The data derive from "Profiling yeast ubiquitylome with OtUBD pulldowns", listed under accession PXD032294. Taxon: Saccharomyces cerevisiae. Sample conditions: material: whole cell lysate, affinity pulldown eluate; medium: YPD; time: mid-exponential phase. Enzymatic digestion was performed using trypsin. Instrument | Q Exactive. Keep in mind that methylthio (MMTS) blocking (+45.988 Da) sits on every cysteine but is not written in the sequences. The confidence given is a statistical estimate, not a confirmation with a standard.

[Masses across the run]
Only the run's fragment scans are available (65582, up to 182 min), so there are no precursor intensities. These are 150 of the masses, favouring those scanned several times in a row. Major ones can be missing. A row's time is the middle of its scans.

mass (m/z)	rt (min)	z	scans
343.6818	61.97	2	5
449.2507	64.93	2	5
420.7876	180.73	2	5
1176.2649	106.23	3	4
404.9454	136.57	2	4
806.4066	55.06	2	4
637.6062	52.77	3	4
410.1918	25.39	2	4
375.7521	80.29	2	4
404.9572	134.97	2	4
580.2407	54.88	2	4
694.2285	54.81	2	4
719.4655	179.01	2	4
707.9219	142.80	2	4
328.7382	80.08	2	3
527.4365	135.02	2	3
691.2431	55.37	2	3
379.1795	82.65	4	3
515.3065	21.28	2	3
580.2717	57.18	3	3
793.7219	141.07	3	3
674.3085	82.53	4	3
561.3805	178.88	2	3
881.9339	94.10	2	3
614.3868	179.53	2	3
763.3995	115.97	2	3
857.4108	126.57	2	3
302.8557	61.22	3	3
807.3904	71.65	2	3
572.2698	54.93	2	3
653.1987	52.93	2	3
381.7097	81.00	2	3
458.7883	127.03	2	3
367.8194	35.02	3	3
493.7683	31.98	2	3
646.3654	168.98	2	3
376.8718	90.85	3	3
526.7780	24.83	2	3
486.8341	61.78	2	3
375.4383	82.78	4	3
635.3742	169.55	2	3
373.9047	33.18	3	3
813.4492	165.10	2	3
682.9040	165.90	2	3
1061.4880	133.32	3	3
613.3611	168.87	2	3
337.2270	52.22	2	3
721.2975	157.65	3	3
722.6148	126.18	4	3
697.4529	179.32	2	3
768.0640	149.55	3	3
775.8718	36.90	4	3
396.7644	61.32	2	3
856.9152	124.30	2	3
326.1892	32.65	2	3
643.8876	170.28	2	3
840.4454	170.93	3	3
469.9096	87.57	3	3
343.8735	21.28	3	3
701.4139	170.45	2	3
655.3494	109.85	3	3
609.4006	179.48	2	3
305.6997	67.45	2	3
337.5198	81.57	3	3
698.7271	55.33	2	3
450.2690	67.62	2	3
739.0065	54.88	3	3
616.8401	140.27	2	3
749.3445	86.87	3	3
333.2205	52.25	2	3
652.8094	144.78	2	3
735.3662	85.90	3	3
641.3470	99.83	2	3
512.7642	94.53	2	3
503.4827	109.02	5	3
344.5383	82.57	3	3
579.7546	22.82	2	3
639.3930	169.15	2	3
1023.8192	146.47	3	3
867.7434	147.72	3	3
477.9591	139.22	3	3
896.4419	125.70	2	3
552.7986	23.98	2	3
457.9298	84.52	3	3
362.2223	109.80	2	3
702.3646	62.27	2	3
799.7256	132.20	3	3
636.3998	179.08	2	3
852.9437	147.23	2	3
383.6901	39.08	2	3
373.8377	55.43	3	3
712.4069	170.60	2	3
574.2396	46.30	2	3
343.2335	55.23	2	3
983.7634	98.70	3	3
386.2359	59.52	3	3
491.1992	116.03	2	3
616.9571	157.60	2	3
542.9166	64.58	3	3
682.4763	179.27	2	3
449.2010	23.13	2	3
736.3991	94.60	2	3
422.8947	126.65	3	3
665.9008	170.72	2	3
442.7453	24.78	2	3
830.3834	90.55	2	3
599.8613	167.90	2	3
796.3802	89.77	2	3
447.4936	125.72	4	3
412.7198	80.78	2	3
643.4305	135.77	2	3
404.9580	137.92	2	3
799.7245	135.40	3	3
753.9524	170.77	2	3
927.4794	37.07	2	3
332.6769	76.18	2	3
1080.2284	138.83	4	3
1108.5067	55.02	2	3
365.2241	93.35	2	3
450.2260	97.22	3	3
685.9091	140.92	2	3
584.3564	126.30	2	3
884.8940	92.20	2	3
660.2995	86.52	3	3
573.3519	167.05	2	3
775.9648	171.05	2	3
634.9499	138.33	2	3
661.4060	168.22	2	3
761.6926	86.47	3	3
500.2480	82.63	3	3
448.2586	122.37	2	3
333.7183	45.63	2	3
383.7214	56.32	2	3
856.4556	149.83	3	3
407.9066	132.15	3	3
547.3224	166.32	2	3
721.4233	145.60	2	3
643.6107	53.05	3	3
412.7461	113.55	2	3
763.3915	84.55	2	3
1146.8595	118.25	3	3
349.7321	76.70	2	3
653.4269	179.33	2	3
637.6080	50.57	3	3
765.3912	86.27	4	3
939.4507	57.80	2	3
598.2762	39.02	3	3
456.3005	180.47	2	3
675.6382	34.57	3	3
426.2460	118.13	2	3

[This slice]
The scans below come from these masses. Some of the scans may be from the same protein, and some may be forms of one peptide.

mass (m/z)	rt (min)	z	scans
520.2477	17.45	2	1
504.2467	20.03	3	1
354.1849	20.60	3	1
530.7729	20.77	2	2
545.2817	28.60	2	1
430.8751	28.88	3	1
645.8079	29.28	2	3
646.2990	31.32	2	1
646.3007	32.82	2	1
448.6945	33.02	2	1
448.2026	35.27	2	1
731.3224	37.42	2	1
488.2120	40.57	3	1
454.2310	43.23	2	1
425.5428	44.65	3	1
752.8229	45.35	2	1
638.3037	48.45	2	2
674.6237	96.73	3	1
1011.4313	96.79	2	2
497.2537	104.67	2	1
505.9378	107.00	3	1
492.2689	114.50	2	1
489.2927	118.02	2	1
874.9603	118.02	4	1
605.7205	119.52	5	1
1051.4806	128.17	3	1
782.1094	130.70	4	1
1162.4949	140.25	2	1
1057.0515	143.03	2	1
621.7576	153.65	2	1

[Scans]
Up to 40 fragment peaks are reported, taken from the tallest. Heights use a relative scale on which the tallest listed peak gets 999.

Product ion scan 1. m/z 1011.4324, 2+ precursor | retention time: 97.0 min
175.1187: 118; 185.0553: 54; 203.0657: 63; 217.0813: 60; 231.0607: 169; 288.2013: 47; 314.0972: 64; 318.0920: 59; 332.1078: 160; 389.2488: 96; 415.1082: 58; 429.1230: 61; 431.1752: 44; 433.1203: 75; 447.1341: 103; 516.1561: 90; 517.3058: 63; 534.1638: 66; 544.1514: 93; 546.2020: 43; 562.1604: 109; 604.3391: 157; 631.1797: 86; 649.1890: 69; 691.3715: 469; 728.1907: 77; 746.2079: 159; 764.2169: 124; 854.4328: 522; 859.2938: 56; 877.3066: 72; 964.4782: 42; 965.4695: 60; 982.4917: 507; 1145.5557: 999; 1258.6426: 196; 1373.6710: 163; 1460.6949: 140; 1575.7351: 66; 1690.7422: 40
Marked peaks: y1 = 175.1187; y2 = 288.2013; y3 = 389.2488; y4 = 517.3058; y5 = 604.3391; y6 = 691.3715; y7 = 854.4328; y8 = 982.4917; y9 = 1145.5557; y10 = 1258.6426; y11 = 1373.6710; y12 = 1460.6949; y13 = 1575.7351; y14 = 1690.7422; b2 = 231.0607; b3 = 332.1078; b4 = 447.1341; b5 = 562.1604; b6 = 649.1890; b7 = 764.2169; b8 = 877.3066; y8-H2O = 964.4782; y8-NH3 = 965.4695; b3-H2O = 314.0972; b4-H2O = 429.1230; b5-H2O = 544.1514; b6-H2O = 631.1797; b7-H2O = 746.2079; b8-H2O = 859.2938; a2 = 203.0657; a5 = 534.1638; internal DT = 217.0813; internal DDS = 318.0920; internal DSDI = 431.1752; internal DDSD = 433.1203
First choice: DDTDDSDIYQYSSQTLR
Estimated confidence: firm

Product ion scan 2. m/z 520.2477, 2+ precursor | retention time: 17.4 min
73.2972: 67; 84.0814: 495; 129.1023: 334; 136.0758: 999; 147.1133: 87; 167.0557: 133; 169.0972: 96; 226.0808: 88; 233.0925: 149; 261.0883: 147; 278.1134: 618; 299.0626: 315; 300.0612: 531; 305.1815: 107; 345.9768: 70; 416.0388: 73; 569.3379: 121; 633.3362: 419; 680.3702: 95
Marked peaks: y1 = 147.1133; y5 = 633.3362; b2 = 278.1134; y1-H2O = 129.1023; y5-CH4SO = 569.3379; b2-NH3 = 261.0883; K-NH3 immonium = 84.0814; Y immonium = 136.0758
First choice: YNEPNM[+15.9949]KK
Estimated confidence: fair

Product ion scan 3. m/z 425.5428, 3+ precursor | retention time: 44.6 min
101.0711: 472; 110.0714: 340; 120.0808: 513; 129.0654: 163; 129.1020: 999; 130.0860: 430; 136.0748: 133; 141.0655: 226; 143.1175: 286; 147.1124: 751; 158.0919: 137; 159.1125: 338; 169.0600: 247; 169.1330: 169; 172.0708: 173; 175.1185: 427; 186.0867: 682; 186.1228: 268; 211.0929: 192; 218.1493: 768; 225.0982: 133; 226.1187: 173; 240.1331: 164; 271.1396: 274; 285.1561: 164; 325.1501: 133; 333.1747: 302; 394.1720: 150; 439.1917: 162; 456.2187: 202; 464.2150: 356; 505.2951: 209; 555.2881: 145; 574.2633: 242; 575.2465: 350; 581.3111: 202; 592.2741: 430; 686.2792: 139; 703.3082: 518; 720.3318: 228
Marked peaks: y1 = 147.1124; y2 = 218.1493; y3 = 333.1747; y4 = 464.2150; y5 = 592.2741; y6 = 720.3318; b2 = 186.0867; b3 = 285.1561; b5 = 456.2187; b6 = 555.2881; y1-H2O = 129.1020; y1-NH3 = 130.0860; y5-H2O = 574.2633; y5-NH3 = 575.2465; y6-NH3 = 703.3082; b2-NH3 = 169.0600; b4-NH3 = 325.1501; b5-NH3 = 439.1917; a2 = 158.0919; internal GN = 172.0708; internal NVG = 271.1396; Q immonium = 101.0711
First choice: ANVGNVQQMDAK
Estimated confidence: firm

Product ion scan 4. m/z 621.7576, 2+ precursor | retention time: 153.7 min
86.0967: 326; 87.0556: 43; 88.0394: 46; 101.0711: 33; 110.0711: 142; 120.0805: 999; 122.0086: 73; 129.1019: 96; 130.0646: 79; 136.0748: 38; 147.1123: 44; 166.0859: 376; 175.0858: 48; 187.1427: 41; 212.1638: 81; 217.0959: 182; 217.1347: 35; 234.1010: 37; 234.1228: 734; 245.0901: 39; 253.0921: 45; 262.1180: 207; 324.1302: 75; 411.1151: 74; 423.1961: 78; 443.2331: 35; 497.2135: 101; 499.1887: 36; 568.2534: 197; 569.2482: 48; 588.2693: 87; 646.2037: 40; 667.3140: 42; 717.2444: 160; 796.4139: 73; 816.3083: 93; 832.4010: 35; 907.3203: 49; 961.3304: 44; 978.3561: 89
Marked peaks: y1 = 166.0859; y7 = 832.4010; b2 = 262.1180; b3 = 411.1151; b7 = 907.3203; b8 = 978.3561; b2-NH3 = 245.0901; b8-NH3 = 961.3304; a1 = 87.0556; a2 = 234.1228; internal HD = 253.0921; internal HDA = 324.1302; internal HDAV = 423.1961; internal PFHD = 497.2135; internal PFHDA = 568.2534; internal PFHDAV = 667.3140; D immonium = 88.0394; H immonium = 110.0711; F immonium = 120.0805
First choice: NFCPFHDAVF
Estimated confidence: firm

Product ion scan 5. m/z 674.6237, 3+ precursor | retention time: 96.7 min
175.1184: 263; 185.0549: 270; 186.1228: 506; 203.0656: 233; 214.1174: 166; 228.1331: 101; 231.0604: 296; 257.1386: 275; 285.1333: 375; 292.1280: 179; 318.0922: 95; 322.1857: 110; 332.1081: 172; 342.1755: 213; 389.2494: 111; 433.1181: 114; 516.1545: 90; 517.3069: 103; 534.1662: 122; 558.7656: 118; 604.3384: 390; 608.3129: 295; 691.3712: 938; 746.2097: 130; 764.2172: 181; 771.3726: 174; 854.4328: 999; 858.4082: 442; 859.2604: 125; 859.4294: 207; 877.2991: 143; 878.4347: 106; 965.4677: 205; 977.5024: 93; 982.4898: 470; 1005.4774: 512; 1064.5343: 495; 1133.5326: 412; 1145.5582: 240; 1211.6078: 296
Same neutral mass as scan 1, at another charge and at about the same time. Shared peaks include that scan's y1, y3, y4, y5, y6, y7, y8 and y9.
Marked peaks: y1 = 175.1184; y3 = 389.2494; y4 = 517.3069; y5 = 604.3384; y6 = 691.3712; y7 = 854.4328; y8 = 982.4898; y9 = 1145.5582; b2 = 231.0604; b3 = 332.1081; b7 = 764.2172; b8 = 877.2991; y3-H2O++ = 186.1228; y8-NH3 = 965.4677; b7-H2O = 746.2097; a2 = 203.0656; internal YQ = 292.1280; internal DDS = 318.0922; internal DDSD = 433.1181
First choice: DDTDDSDIYQYSSQTLR
Estimated confidence: firm

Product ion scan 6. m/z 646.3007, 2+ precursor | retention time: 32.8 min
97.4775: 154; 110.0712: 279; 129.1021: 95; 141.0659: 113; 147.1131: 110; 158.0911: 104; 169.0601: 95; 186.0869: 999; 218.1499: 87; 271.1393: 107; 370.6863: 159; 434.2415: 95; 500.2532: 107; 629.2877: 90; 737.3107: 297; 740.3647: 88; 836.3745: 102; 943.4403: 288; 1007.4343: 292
Against scan 3, the neutral mass is about 16.98 Da heavier. Recurring here: that scan's b2, y1 and y2. Moved by the same mass: that scan's y6 to 737.3107.
Marked peaks: y1 = 147.1131; y2 = 218.1499; y6 = 737.3107; y7 = 836.3745; y9 = 1007.4343; b2 = 186.0869; y1-H2O = 129.1021; y9-CH4SO = 943.4403; b2-NH3 = 169.0601; a2 = 158.0911; internal NVG = 271.1393
First choice: ANVGNVQ[+0.9840]QM[+15.9949]DAK
Estimated confidence: tentative
Other possibilities: ANVGNVQQ[+0.9840]M[+15.9949]DAK (tentative)

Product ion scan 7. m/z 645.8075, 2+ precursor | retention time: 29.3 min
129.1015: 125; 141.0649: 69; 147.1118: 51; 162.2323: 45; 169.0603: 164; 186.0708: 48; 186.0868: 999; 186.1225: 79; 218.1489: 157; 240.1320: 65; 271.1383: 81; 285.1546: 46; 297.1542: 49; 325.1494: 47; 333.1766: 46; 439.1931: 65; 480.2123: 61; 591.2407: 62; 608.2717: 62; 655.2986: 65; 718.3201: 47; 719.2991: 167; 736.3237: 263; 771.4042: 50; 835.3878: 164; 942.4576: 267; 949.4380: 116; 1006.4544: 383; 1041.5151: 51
Against scan 3, this peptide measures about 15.99 Da heavier. Recurring here: that scan's b2, b3, y1, y2 and y3. Shifted by that mass: that scan's y4 to 480.2123, y5 to 608.2717, y6 to 736.3237.
Marked peaks: y1 = 147.1118; y2 = 218.1489; y3 = 333.1766; y4 = 480.2123; y5 = 608.2717; y6 = 736.3237; y7 = 835.3878; y8 = 949.4380; y9 = 1006.4544; b2 = 186.0868; b3 = 285.1546; y1-H2O = 129.1015; y5-NH3 = 591.2407; y6-H2O = 718.3201; y6-NH3 = 719.2991; y9-CH4SO = 942.4576; b2-NH3 = 169.0603; b4-NH3 = 325.1494; b5-NH3 = 439.1931; internal NVG = 271.1383
First choice: ANVGNVQQM[+15.9949]DAK
Estimated confidence: firm

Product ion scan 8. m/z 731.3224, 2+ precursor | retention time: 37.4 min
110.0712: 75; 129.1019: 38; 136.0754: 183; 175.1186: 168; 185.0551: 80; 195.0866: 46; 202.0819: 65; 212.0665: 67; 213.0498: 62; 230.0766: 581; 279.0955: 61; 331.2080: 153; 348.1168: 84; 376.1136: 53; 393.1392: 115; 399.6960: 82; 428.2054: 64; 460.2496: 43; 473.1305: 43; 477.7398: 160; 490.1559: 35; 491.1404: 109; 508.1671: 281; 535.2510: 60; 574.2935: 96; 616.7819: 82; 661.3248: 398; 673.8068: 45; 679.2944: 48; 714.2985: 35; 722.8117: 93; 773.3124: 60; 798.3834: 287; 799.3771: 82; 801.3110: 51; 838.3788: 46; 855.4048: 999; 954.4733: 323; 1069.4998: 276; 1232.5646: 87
Marked peaks: y1 = 175.1186; y3 = 331.2080; y4 = 460.2496; y5 = 574.2935; y6 = 661.3248; y7 = 798.3834; y7++ = 399.6960; y8 = 855.4048; y8++ = 428.2054; y9 = 954.4733; y9++ = 477.7398; y10 = 1069.4998; y10++ = 535.2510; y11 = 1232.5646; y11++ = 616.7819; y12++ = 673.8068; b2 = 230.0766; b3 = 393.1392; b4 = 508.1671; b7 = 801.3110; y8-NH3 = 838.3788; b2-H2O = 212.0665; b2-NH3 = 213.0498; b3-NH3 = 376.1136; b4-H2O = 490.1559; b4-NH3 = 491.1404; a2 = 202.0819; precursor-NH3++ = 722.8117; internal GH = 195.0866; internal YD = 279.0955; H immonium = 110.0712; Y immonium = 136.0754
First choice: DNYDVGHSNEGVR
Estimated confidence: firm

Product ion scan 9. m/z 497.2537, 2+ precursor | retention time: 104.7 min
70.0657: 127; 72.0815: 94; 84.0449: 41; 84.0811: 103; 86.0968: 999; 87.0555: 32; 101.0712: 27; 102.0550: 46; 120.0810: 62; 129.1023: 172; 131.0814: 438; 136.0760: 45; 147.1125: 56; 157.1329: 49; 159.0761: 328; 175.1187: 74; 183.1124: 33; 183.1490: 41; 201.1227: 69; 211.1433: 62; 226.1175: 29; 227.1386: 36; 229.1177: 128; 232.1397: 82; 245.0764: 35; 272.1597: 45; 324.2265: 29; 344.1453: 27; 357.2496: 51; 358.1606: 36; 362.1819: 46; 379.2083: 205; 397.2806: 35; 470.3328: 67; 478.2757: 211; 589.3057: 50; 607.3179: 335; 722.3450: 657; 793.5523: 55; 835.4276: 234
Marked peaks: y1 = 175.1187; y2 = 232.1397; y3 = 379.2083; y4 = 478.2757; y5 = 607.3179; y6 = 722.3450; y7 = 835.4276; b2 = 159.0761; b3 = 272.1597; y3-NH3 = 362.1819; y5-H2O = 589.3057; a2 = 131.0814; internal LD-CO = 201.1227; internal LD = 229.1177; internal DE = 245.0764; internal DEV = 344.1453; internal LDE = 358.1606; V immonium = 72.0815; E-H2O immonium = 84.0449; L/I immonium = 86.0968; E immonium = 102.0550; F immonium = 120.0810
First choice: SALDEVFGR
Estimated confidence: firm

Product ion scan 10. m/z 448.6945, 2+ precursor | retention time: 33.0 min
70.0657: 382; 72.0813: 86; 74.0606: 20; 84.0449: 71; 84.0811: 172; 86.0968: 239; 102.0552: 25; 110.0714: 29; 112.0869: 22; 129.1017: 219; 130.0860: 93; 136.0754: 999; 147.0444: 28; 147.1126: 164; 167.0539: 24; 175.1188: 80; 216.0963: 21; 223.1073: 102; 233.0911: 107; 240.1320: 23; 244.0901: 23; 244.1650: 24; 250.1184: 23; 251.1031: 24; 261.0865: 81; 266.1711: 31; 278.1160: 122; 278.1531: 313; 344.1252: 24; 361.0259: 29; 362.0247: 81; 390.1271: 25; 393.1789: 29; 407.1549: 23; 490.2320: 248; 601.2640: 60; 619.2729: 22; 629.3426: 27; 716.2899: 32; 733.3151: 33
Marked peaks: y1 = 147.1126; y2 = 278.1531; y3 = 393.1789; y4 = 490.2320; y5 = 619.2729; y6 = 733.3151; b2 = 278.1160; b3 = 407.1549; y1-H2O = 129.1017; y1-NH3 = 130.0860; y5-H2O = 601.2640; y6-NH3 = 716.2899; b2-NH3 = 261.0865; b3-NH3 = 390.1271; a2 = 250.1184; internal NE-CO = 216.0963; internal NE = 244.0901; internal PN[+0.9840]M = 344.1252; P immonium = 70.0657; E-H2O immonium = 84.0449; K-NH3 immonium = 84.0811; E immonium = 102.0552; Y immonium = 136.0754
First choice: YNEPN[+0.9840]MK
Estimated confidence: firm

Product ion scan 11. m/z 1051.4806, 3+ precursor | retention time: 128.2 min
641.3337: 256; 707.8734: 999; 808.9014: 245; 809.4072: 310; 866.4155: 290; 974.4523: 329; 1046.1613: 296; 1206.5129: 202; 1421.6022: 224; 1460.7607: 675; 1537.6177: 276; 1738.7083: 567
Marked peaks: y11++ = 707.8734; y13++ = 808.9014; y14++ = 866.4155; y16++ = 974.4523; b13 = 1421.6022; b16 = 1738.7083; y13++ 13C = 809.4072
First choice: SALDEVFGRDDTDDSDIYQYSSQTLRR
Estimated confidence: tentative

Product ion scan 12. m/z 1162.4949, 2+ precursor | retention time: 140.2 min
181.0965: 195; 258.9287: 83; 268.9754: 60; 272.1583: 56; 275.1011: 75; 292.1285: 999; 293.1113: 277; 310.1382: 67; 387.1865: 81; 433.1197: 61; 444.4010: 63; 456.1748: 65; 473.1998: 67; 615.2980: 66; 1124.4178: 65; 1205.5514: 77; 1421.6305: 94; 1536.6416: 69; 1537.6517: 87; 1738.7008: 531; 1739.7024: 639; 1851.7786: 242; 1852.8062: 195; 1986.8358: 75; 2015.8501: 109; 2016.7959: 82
Marked peaks: y2 = 310.1382; y3 = 473.1998; b3 = 272.1583; b4 = 387.1865; b6 = 615.2980; b11 = 1205.5514; b13 = 1421.6305; b14 = 1536.6416; b16 = 1738.7008; b17 = 1851.7786; y2-H2O = 292.1285; y2-NH3 = 293.1113; y3-NH3 = 456.1748; internal DDSD = 433.1197; b14 13C = 1537.6517; b16 13C = 1739.7024
First choice: SALDEVFGRDDTDDSDIYQY
Estimated confidence: good

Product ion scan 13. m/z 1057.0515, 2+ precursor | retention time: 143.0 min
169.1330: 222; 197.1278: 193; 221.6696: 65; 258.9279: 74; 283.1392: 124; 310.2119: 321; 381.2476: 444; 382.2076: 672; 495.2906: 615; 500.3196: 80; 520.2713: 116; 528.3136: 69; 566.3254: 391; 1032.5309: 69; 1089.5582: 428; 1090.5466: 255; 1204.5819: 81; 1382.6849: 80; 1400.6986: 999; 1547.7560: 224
Marked peaks: y6 = 520.2713; y11 = 1032.5309; y12 = 1089.5582; y13 = 1204.5819; y15 = 1400.6986; y16 = 1547.7560; b3 = 283.1392; b4 = 382.2076; b5 = 495.2906; b6 = 566.3254; y15-H2O = 1382.6849; internal PV-CO = 169.1330; internal PV = 197.1278; internal PVL = 310.2119; internal APVL = 381.2476; internal PVLAF = 528.3136
First choice: [+43.0058]-AAPVLAFPVDGPNSTIGGASTK
Estimated confidence: tentative

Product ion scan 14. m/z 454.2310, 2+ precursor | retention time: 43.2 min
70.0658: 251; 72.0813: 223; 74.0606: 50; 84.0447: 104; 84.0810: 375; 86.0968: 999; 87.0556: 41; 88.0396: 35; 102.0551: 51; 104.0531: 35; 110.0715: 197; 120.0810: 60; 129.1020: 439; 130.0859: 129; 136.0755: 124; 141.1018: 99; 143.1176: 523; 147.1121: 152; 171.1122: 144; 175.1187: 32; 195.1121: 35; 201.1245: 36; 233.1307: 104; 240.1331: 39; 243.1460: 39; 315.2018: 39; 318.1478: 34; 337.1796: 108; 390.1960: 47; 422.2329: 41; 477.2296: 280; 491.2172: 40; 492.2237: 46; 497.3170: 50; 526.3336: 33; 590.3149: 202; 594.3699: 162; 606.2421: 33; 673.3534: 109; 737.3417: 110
Marked peaks: y1 = 147.1121; y4 = 390.1960; y5 = 477.2296; y6 = 590.3149; y7 = 737.3417; b2 = 171.1122; b3 = 318.1478; y1-H2O = 129.1020; y1-NH3 = 130.0859; y7-CH4SO = 673.3534; a2 = 143.1176; precursor-CH4SO++ = 422.2329; internal IS = 201.1245; E-H2O immonium = 84.0447; K-NH3 immonium = 84.0810; L/I immonium = 86.0968; E immonium = 102.0551; M immonium = 104.0531
First choice: GLM[+15.9949]ISGGEK
Estimated confidence: firm

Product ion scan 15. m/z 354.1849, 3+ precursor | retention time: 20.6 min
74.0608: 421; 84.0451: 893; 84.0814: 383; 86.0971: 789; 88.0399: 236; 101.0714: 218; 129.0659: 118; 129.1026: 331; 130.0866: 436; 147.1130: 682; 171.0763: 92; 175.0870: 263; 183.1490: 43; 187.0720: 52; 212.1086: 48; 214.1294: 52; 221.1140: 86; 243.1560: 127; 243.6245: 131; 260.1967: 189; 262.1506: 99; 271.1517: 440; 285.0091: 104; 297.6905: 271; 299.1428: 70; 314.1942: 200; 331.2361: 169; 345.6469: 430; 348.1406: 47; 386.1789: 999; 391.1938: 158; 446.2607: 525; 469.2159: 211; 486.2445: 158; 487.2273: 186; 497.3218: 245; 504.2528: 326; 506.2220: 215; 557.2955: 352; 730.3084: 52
Marked peaks: y1 = 147.1130; y1++ = 74.0608; y2 = 260.1967; y3 = 331.2361; y4 = 446.2607; b2 = 214.1294; b3 = 271.1517; b4 = 386.1789; b5 = 487.2273; b7 = 730.3084; y1-H2O = 129.1026; y1-NH3 = 130.0866; y5-NH3 = 557.2955; b5-H2O = 469.2159; b6-H2O++ = 299.1428; a3 = 243.1560; internal DA = 187.0720; Q-NH3 immonium = 84.0451; K-NH3 immonium = 84.0814; L/I immonium = 86.0971; D immonium = 88.0399; Q immonium = 101.0714
First choice: RGGDTQDAIK
Estimated confidence: firm

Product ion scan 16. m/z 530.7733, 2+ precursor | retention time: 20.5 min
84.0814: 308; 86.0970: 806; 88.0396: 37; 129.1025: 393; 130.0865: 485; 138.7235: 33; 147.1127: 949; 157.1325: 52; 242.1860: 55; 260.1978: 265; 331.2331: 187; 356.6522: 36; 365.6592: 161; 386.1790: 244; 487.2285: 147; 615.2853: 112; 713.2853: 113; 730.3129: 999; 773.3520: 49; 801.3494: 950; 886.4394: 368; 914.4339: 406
Same neutral mass as scan 15, in a different charge state and at about the same time. Shared peaks include scan 15's b4, b5, b7, y1, y2 and y3.
Marked peaks: y1 = 147.1127; y2 = 260.1978; y3 = 331.2331; b4 = 386.1790; b5 = 487.2285; b6 = 615.2853; b7 = 730.3129; b7++ = 365.6592; b8 = 801.3494; b9 = 914.4339; y1-H2O = 129.1025; y1-NH3 = 130.0865; y2-H2O = 242.1860; b7-NH3 = 713.2853; b7-H2O++ = 356.6522; a8 = 773.3520; a9 = 886.4394; K-NH3 immonium = 84.0814; L/I immonium = 86.0970; D immonium = 88.0396
First choice: RGGDTQDAIK
Estimated confidence: firm

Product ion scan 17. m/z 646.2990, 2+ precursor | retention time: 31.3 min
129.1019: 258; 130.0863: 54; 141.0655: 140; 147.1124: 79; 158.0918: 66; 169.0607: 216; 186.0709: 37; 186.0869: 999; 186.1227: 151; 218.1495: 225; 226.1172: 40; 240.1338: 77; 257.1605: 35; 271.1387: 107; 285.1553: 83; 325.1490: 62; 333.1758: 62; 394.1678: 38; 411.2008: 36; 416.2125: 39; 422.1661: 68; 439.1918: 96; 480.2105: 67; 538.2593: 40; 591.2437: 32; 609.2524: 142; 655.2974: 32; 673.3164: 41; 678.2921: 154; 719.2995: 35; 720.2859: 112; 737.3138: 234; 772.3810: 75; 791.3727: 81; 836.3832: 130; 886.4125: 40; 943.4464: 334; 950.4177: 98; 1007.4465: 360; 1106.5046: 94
Against scan 7, the neutral mass is about 0.98 Da heavier. The peaks in common include scan 7's b2, b3, y1, y2, y3 and y4. Shifted by that mass: scan 7's y5 to 609.2524, y6 to 737.3138, y7 to 836.3832, y8 to 950.4177, y9 to 1007.4465.
Marked peaks: y1 = 147.1124; y2 = 218.1495; y3 = 333.1758; y4 = 480.2105; y5 = 609.2524; y6 = 737.3138; y7 = 836.3832; y8 = 950.4177; y9 = 1007.4465; y10 = 1106.5046; b2 = 186.0869; b3 = 285.1553; y1-H2O = 129.1019; y1-NH3 = 130.0863; y4-CH4SO = 416.2125; y5-H2O = 591.2437; y6-CH4SO = 673.3164; y6-H2O = 719.2995; y6-NH3 = 720.2859; y7-CH4SO = 772.3810; y9-CH4SO = 943.4464; b2-NH3 = 169.0607; b4-NH3 = 325.1490; b5-NH3 = 439.1918; b6-NH3 = 538.2593; a2 = 158.0918; a3 = 257.1605; internal NVG = 271.1387
First choice: ANVGNVQQ[+0.9840]M[+15.9949]DAK
Estimated confidence: firm

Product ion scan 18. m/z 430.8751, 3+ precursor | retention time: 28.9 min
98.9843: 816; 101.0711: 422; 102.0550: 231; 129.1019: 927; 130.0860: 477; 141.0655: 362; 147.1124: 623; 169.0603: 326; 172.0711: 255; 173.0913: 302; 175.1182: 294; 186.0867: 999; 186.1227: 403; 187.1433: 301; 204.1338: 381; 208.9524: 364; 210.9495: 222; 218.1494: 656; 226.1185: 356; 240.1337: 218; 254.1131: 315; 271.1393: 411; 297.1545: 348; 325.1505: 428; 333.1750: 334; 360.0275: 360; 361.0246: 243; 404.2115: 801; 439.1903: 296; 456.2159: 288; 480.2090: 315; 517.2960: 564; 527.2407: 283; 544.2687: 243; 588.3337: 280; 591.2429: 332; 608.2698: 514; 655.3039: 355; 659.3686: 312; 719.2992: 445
Same neutral mass as scan 7, in a different charge state and at about the same time. The peaks in common include that scan's b2, y1, y2, y3, y4 and y5.
Marked peaks: y1 = 147.1124; y2 = 218.1494; y3 = 333.1750; y4 = 480.2090; y5 = 608.2698; b2 = 186.0867; b5 = 456.2159; y1-H2O = 129.1019; y1-NH3 = 130.0860; y5-CH4SO = 544.2687; y5-NH3 = 591.2429; y6-NH3 = 719.2992; b2-NH3 = 169.0603; b4-NH3 = 325.1505; b5-NH3 = 439.1903; internal NVG = 271.1393; Q immonium = 101.0711
First choice: ANVGNVQQM[+15.9949]DAK
Estimated confidence: firm
Likely interfering peptide: EAAAIAEGK, charge 2, m/z 430.23; its peaks: y2 = 204.1338; y4 = 404.2115; y5 = 517.2960; y6 = 588.3337; y7 = 659.3686

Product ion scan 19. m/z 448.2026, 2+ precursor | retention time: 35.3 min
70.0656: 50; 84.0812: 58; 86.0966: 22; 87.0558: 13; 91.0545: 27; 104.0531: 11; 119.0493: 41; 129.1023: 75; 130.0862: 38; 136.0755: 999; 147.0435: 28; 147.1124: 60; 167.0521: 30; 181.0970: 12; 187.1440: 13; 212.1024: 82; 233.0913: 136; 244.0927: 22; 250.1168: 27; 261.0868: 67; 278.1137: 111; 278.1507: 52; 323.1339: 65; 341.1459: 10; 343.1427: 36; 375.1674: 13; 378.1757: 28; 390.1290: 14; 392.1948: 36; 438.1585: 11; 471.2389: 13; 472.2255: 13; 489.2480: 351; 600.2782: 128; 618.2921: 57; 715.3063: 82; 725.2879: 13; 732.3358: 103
Relative to scan 10, the neutral mass is about 0.98 Da lighter. Shared peaks include scan 10's b2, y1 and y2. Moved by the same mass: that scan's y3 to 392.1948, y4 to 489.2480, y5 to 618.2921, y6 to 732.3358.
Marked peaks: y1 = 147.1124; y2 = 278.1507; y3 = 392.1948; y4 = 489.2480; y5 = 618.2921; y6 = 732.3358; b2 = 278.1137; y1-H2O = 129.1023; y1-NH3 = 130.0862; y3-NH3 = 375.1674; y4-H2O = 471.2389; y4-NH3 = 472.2255; y5-H2O = 600.2782; y6-NH3 = 715.3063; b2-NH3 = 261.0868; b3-NH3 = 390.1290; a2 = 250.1168; internal PN = 212.1024; internal NE = 244.0927; internal NEP-H2O = 323.1339; internal NEP = 341.1459; internal PNM = 343.1427; P immonium = 70.0656; K-NH3 immonium = 84.0812; N immonium = 87.0558; M immonium = 104.0531; Y immonium = 136.0755
First choice: YNEPNMK
Estimated confidence: firm

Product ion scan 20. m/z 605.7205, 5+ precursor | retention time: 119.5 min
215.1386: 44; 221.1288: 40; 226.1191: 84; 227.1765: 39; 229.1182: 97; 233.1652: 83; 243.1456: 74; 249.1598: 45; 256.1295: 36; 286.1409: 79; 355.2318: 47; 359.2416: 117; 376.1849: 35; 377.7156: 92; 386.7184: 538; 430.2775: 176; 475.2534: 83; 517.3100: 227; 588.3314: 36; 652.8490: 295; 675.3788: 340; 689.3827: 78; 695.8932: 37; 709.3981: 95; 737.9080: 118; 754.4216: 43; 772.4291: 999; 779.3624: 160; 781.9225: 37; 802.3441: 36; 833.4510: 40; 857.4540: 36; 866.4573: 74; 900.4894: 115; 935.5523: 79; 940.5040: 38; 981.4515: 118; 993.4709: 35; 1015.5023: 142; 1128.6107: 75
Marked peaks: y3 = 359.2416; y4 = 430.2775; y5 = 517.3100; y7 = 675.3788; y8 = 772.4291; y8++ = 386.7184; y10 = 900.4894; y11 = 1015.5023; y12 = 1128.6107; b2 = 243.1456; b13++ = 652.8490; b14++ = 709.3981; b15++ = 737.9080; y8-H2O = 754.4216; y8-H2O++ = 377.7156; b2-NH3 = 226.1191; b18-H2O++ = 866.4573; internal LD = 229.1182; internal PAS = 256.1295; internal LDG = 286.1409; internal FLD = 376.1849
First choice: NKTELVHGPVTAGLGSSTFLDGAPASSAAIR
Estimated confidence: good

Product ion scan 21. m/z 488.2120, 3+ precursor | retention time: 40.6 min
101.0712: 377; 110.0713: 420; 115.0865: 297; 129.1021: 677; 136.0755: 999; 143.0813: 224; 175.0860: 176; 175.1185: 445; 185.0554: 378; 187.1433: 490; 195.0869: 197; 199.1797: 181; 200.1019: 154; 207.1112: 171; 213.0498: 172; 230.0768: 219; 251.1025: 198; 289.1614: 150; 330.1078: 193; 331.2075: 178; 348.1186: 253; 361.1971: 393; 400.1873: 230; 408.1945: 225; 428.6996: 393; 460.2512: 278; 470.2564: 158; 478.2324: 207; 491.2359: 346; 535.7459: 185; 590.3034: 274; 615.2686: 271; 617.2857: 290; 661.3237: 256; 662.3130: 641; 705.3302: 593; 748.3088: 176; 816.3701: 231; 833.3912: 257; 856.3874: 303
Relative to scan 8, this peptide measures about 0.98 Da heavier. Shared peaks include scan 8's b2, y1, y3 and y4. Shifted by that mass, divided by the ion's charge: scan 8's y6 to 662.3130, y7++ to 400.1873, y8 to 856.3874, y8++ to 428.6996, y9++ to 478.2324.
Marked peaks: y1 = 175.1185; y3 = 331.2075; y4 = 460.2512; y6 = 662.3130; y7++ = 400.1873; y8 = 856.3874; y8++ = 428.6996; y9++ = 478.2324; y10++ = 535.7459; b2 = 230.0768; b2-NH3 = 213.0498; internal GH = 195.0869; H immonium = 110.0713; Y immonium = 136.0755
First choice: DNYDVGHSN[+0.9840]EGVR
Estimated confidence: good

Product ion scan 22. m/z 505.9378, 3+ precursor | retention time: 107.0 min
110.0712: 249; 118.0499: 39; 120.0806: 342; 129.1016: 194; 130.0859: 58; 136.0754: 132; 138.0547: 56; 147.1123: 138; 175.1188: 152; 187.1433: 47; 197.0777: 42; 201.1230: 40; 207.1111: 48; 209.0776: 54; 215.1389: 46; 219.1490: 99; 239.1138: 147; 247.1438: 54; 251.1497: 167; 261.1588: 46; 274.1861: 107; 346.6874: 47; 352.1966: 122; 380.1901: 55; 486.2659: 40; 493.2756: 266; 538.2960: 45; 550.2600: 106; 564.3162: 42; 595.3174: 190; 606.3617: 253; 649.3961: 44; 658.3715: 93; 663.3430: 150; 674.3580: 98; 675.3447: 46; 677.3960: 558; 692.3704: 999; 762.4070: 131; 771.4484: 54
Marked peaks: y1 = 175.1188; y4 = 538.2960; y5 = 595.3174; y6 = 692.3704; y6++ = 346.6874; b2 = 251.1497; b3 = 380.1901; b4 = 493.2756; b4++ = 247.1438; b5 = 606.3617; b6 = 677.3960; y6-H2O = 674.3580; y6-NH3 = 675.3447; a3 = 352.1966; internal SL = 201.1230; H immonium = 110.0712; Y immonium = 136.0754
First choice: HLELLAM[+15.9949]PGSLYR
Estimated confidence: firm

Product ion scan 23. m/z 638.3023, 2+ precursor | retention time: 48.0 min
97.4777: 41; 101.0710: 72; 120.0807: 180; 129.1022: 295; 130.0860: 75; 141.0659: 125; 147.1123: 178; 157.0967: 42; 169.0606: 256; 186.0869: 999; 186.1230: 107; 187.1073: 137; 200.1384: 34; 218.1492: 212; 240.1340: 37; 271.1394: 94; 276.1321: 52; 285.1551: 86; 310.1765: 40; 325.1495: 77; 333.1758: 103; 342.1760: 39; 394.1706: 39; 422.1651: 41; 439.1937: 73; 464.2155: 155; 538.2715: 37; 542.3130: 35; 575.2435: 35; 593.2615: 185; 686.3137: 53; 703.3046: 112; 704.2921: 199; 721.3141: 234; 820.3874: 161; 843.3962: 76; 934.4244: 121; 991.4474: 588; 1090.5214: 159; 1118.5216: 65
Compared with scan 3, this peptide measures about 0.98 Da heavier. Recurring here: that scan's b2, b3, y1, y2, y3 and y4. Moved by the same mass: that scan's y5 to 593.2615, y6 to 721.3141.
Marked peaks: y1 = 147.1123; y2 = 218.1492; y3 = 333.1758; y4 = 464.2155; y5 = 593.2615; y6 = 721.3141; y7 = 820.3874; y8 = 934.4244; y9 = 991.4474; y10 = 1090.5214; b2 = 186.0869; b3 = 285.1551; b4 = 342.1760; y1-H2O = 129.1022; y1-NH3 = 130.0860; y2-H2O = 200.1384; y5-H2O = 575.2435; y6-H2O = 703.3046; y6-NH3 = 704.2921; b2-NH3 = 169.0606; b4-NH3 = 325.1495; b5-NH3 = 439.1937; internal VG = 157.0967; internal NVG = 271.1394; Q immonium = 101.0710
First choice: ANVGNVQQ[+0.9840]MDAK
Estimated confidence: firm

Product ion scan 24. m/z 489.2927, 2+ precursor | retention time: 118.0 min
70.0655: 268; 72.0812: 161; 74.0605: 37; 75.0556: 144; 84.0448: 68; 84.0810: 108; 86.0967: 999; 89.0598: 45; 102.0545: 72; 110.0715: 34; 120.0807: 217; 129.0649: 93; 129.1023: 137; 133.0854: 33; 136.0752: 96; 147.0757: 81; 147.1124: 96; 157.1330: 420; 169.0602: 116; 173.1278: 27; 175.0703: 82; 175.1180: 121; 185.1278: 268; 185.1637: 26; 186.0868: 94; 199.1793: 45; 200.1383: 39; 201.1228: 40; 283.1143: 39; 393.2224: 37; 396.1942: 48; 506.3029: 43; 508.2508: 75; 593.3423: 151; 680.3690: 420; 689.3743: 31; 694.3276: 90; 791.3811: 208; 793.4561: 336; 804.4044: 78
Marked peaks: y1 = 175.1180; y4 = 506.3029; y5 = 593.3423; y6 = 680.3690; y7 = 793.4561; b2 = 185.1278; a2 = 157.1330; internal SS-CO = 147.0757; internal LS-CO = 173.1278; internal SS = 175.0703; internal LS = 201.1228; L/I immonium = 86.0967; F immonium = 120.0807
First choice: ALLSSFIAR
Estimated confidence: firm

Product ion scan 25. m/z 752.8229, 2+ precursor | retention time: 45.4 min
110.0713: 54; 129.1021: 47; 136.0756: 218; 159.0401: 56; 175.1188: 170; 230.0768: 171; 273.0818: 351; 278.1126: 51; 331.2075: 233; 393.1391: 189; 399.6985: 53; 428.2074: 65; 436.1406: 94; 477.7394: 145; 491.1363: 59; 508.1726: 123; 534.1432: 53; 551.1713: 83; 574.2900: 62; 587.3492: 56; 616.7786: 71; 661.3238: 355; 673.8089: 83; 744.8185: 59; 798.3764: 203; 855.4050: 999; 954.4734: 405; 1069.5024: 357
Compared with scan 8, the neutral mass is about 43.00 Da heavier. Shared peaks include scan 8's y7++, y8, y8++, y9, y9++, y10, y11++ and y12++. Moved by the same mass: scan 8's b2 to 273.0818, b3 to 436.1406, b4 to 551.1713.
Marked peaks: y1 = 175.1188; y3 = 331.2075; y5 = 574.2900; y6 = 661.3238; y7 = 798.3764; y7++ = 399.6985; y8 = 855.4050; y8++ = 428.2074; y9 = 954.4734; y9++ = 477.7394; y10 = 1069.5024; y11++ = 616.7786; y12++ = 673.8089; b1 = 159.0401; b2 = 273.0818; b3 = 436.1406; b4 = 551.1713; b4-NH3 = 534.1432; internal NY = 278.1126; internal NYD = 393.1391; H immonium = 110.0713; Y immonium = 136.0756
First choice: [+43.0058]-DNYDVGHSNEGVR
Estimated confidence: good

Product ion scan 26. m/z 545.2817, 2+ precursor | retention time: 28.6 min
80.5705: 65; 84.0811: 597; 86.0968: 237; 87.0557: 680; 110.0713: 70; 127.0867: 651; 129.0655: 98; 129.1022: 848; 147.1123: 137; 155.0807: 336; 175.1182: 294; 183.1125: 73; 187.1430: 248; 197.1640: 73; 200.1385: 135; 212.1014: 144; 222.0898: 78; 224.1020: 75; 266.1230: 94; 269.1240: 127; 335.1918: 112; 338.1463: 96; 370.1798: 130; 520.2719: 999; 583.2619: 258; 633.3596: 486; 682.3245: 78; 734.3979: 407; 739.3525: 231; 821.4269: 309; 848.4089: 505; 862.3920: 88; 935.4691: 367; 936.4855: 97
Marked peaks: y1 = 147.1123; y3 = 335.1918; y6 = 520.2719; y7 = 633.3596; y8 = 734.3979; y9 = 821.4269; y10 = 935.4691; b2 = 155.0807; b3 = 269.1240; y1-H2O = 129.1022; b4-H2O = 338.1463; a2 = 127.0867; internal GA = 129.0655; internal PN = 212.1014; K-NH3 immonium = 84.0811; L/I immonium = 86.0968; N immonium = 87.0557
First choice: GPNSTIGGASTK
Estimated confidence: firm

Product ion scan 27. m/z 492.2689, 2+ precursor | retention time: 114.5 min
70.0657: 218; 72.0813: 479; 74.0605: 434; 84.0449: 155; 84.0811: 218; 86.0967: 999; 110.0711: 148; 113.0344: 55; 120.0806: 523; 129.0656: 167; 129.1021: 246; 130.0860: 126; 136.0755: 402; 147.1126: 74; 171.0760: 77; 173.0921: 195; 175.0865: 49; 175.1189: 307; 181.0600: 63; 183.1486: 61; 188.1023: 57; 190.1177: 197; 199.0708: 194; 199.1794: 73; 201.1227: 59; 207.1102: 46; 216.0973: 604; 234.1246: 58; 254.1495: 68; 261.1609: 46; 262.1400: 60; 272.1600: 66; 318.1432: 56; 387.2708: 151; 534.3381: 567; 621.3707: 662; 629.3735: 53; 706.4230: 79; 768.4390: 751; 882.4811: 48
Marked peaks: y1 = 175.1189; y3 = 387.2708; y4 = 534.3381; y5 = 621.3707; y6 = 768.4390; y7 = 882.4811; b2 = 216.0973; b2-NH3 = 199.0708; a1 = 74.0605; a2 = 188.1023; internal FL = 261.1609; V immonium = 72.0813; L/I immonium = 86.0967; F immonium = 120.0806
First choice: TNFSFLVR
Estimated confidence: firm

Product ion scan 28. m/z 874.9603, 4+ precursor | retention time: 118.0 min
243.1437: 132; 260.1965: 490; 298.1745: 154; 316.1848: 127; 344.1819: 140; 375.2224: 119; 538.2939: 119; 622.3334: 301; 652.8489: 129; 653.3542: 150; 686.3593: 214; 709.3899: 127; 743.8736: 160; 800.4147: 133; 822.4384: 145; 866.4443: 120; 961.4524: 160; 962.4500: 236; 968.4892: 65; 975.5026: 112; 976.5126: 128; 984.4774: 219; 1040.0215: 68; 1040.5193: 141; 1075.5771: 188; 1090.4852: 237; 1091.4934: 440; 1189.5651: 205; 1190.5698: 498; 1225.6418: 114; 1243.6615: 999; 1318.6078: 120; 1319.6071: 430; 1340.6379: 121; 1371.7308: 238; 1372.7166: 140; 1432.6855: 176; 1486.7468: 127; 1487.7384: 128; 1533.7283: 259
Marked peaks: y2 = 260.1965; y3 = 375.2224; y12 = 1243.6615; y12++ = 622.3334; y14 = 1371.7308; y14++ = 686.3593; y15 = 1486.7468; y15++ = 743.8736; y16++ = 800.4147; y21++ = 1040.0215; b2 = 243.1437; b7 = 822.4384; b9 = 976.5126; b10 = 1075.5771; b10++ = 538.2939; b13++ = 652.8489; b14++ = 709.3899; y12-H2O = 1225.6418; b18-H2O++ = 866.4443; internal PVT = 298.1745; internal TEL = 344.1819; b13++ 13C = 653.3542; y21++ 13C = 1040.5193; y15 13C = 1487.7384
First choice: NKTELVHGPVTAGLGSSTFLDGAPASSAAIRN[+0.9840]DIK as its M+1 isotope
Estimated confidence: good

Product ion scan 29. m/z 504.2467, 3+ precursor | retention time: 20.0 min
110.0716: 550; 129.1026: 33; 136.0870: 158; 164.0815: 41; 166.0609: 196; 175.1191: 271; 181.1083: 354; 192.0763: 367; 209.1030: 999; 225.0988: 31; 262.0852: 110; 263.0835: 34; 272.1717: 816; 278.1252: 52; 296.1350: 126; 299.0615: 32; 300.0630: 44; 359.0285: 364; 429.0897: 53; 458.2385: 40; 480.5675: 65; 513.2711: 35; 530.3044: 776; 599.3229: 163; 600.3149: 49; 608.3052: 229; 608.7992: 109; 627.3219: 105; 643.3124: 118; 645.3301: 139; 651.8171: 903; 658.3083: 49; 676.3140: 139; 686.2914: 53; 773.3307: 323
Marked peaks: y1 = 175.1191; y5 = 530.3044; y6 = 645.3301; y8++ = 458.2385; y10++ = 608.3052; y11++ = 651.8171; y12+++ = 480.5675; b2 = 209.1030; b3 = 296.1350; b3-H2O = 278.1252; a2 = 181.1083; internal HS = 225.0988; H immonium = 110.0716
First choice: AHSYHNRN[+0.9840]GGLQR
Estimated confidence: firm

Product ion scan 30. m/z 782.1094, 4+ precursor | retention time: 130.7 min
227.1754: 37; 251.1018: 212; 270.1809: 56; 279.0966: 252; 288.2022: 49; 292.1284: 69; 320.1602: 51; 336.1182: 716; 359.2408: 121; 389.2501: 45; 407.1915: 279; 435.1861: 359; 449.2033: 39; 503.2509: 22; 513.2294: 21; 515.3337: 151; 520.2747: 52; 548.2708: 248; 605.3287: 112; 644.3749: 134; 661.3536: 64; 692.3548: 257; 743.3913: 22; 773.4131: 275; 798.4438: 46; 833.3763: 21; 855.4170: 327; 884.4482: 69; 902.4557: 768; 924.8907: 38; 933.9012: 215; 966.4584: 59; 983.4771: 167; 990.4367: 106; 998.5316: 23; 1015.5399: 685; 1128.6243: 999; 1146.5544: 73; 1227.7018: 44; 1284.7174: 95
Marked peaks: y2 = 288.2022; y3 = 389.2501; y5 = 605.3287; y6 = 692.3548; y7 = 855.4170; y8 = 983.4771; b7 = 743.3913; b17++ = 933.9012; b18++ = 990.4367; y8-NH3 = 966.4584; b17-H2O++ = 924.8907
First choice: KSALDEVFGRDDTDDSDIYQYSSQ[+0.9840]TLR
Estimated confidence: good

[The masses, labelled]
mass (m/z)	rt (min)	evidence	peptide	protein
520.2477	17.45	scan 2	YNEPNM[+15.9949]KK (uncertain)	PAL1, if the peptide is right
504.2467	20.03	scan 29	AHSYHNRN[+0.9840]GGLQR	PAL1
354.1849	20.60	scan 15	RGGDTQDAIK	PAL1
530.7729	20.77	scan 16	RGGDTQDAIK	PAL1
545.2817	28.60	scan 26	GPNSTIGGASTK	PAL1
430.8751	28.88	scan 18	ANVGNVQQM[+15.9949]DAK	PAL1
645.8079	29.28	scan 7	ANVGNVQQM[+15.9949]DAK	PAL1
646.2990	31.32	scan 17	ANVGNVQQ[+0.9840]M[+15.9949]DAK	PAL1
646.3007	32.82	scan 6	ANVGNVQ[+0.9840]QM[+15.9949]DAK (site uncertain)	PAL1
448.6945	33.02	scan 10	YNEPN[+0.9840]MK	PAL1
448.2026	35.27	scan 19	YNEPNMK	PAL1
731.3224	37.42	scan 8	DNYDVGHSNEGVR	PAL1
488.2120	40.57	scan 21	DNYDVGHSN[+0.9840]EGVR	PAL1
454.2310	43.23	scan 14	GLM[+15.9949]ISGGEK	ATM1
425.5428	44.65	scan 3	ANVGNVQQMDAK	PAL1
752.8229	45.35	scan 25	[+43.0058]-DNYDVGHSNEGVR	PAL1
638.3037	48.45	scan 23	ANVGNVQQ[+0.9840]MDAK	PAL1
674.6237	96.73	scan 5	DDTDDSDIYQYSSQTLR	PAL1
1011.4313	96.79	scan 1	DDTDDSDIYQYSSQTLR	PAL1
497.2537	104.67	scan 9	SALDEVFGR	PAL1
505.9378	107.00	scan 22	HLELLAM[+15.9949]PGSLYR	ATM1
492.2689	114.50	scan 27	TNFSFLVR	PIB1
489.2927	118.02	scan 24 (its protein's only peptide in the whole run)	ALLSSFIAR	VAC17 (rests on one peptide)
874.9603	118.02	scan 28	NKTELVHGPVTAGLGSSTFLDGAPASSAAIRN[+0.9840]DIK as its M+1 isotope	PAL1
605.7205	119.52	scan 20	NKTELVHGPVTAGLGSSTFLDGAPASSAAIR	PAL1
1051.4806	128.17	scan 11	SALDEVFGRDDTDDSDIYQYSSQTLRR (uncertain)	PAL1, if the peptide is right
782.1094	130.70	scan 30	KSALDEVFGRDDTDDSDIYQYSSQ[+0.9840]TLR	PAL1
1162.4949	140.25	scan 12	SALDEVFGRDDTDDSDIYQY	PAL1
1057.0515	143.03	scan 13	[+43.0058]-AAPVLAFPVDGPNSTIGGASTK (only a guess)	PAL1, if the peptide is right
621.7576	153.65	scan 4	NFCPFHDAVF	PIB1

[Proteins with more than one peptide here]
- Scans 1, 3, 5, 6, 7, 8, 9, 10, 12, 15, 16, 17, 18, 19, 20, 21, 23, 25, 26, 28, 29 and 30: 12 peptides of Protein PAL1 (PAL1, Q05518). These scans cover residues 280-388, 420-432 and 471-477 of its 499 residues. Scans 2, 11 and 13 may belong here too.
- Scans 4 and 27: 2 peptides of E3 ubiquitin-protein ligase PIB1 (PIB1, Q06651). These scans cover residues 28-35 and 277-286 of its 286 residues.
- Scans 14 and 22: 2 peptides of Iron-sulfur clusters transporter ATM1, mitochondrial (ATM1, P40416). These scans cover residues 570-578 and 656-668 of its 690 residues.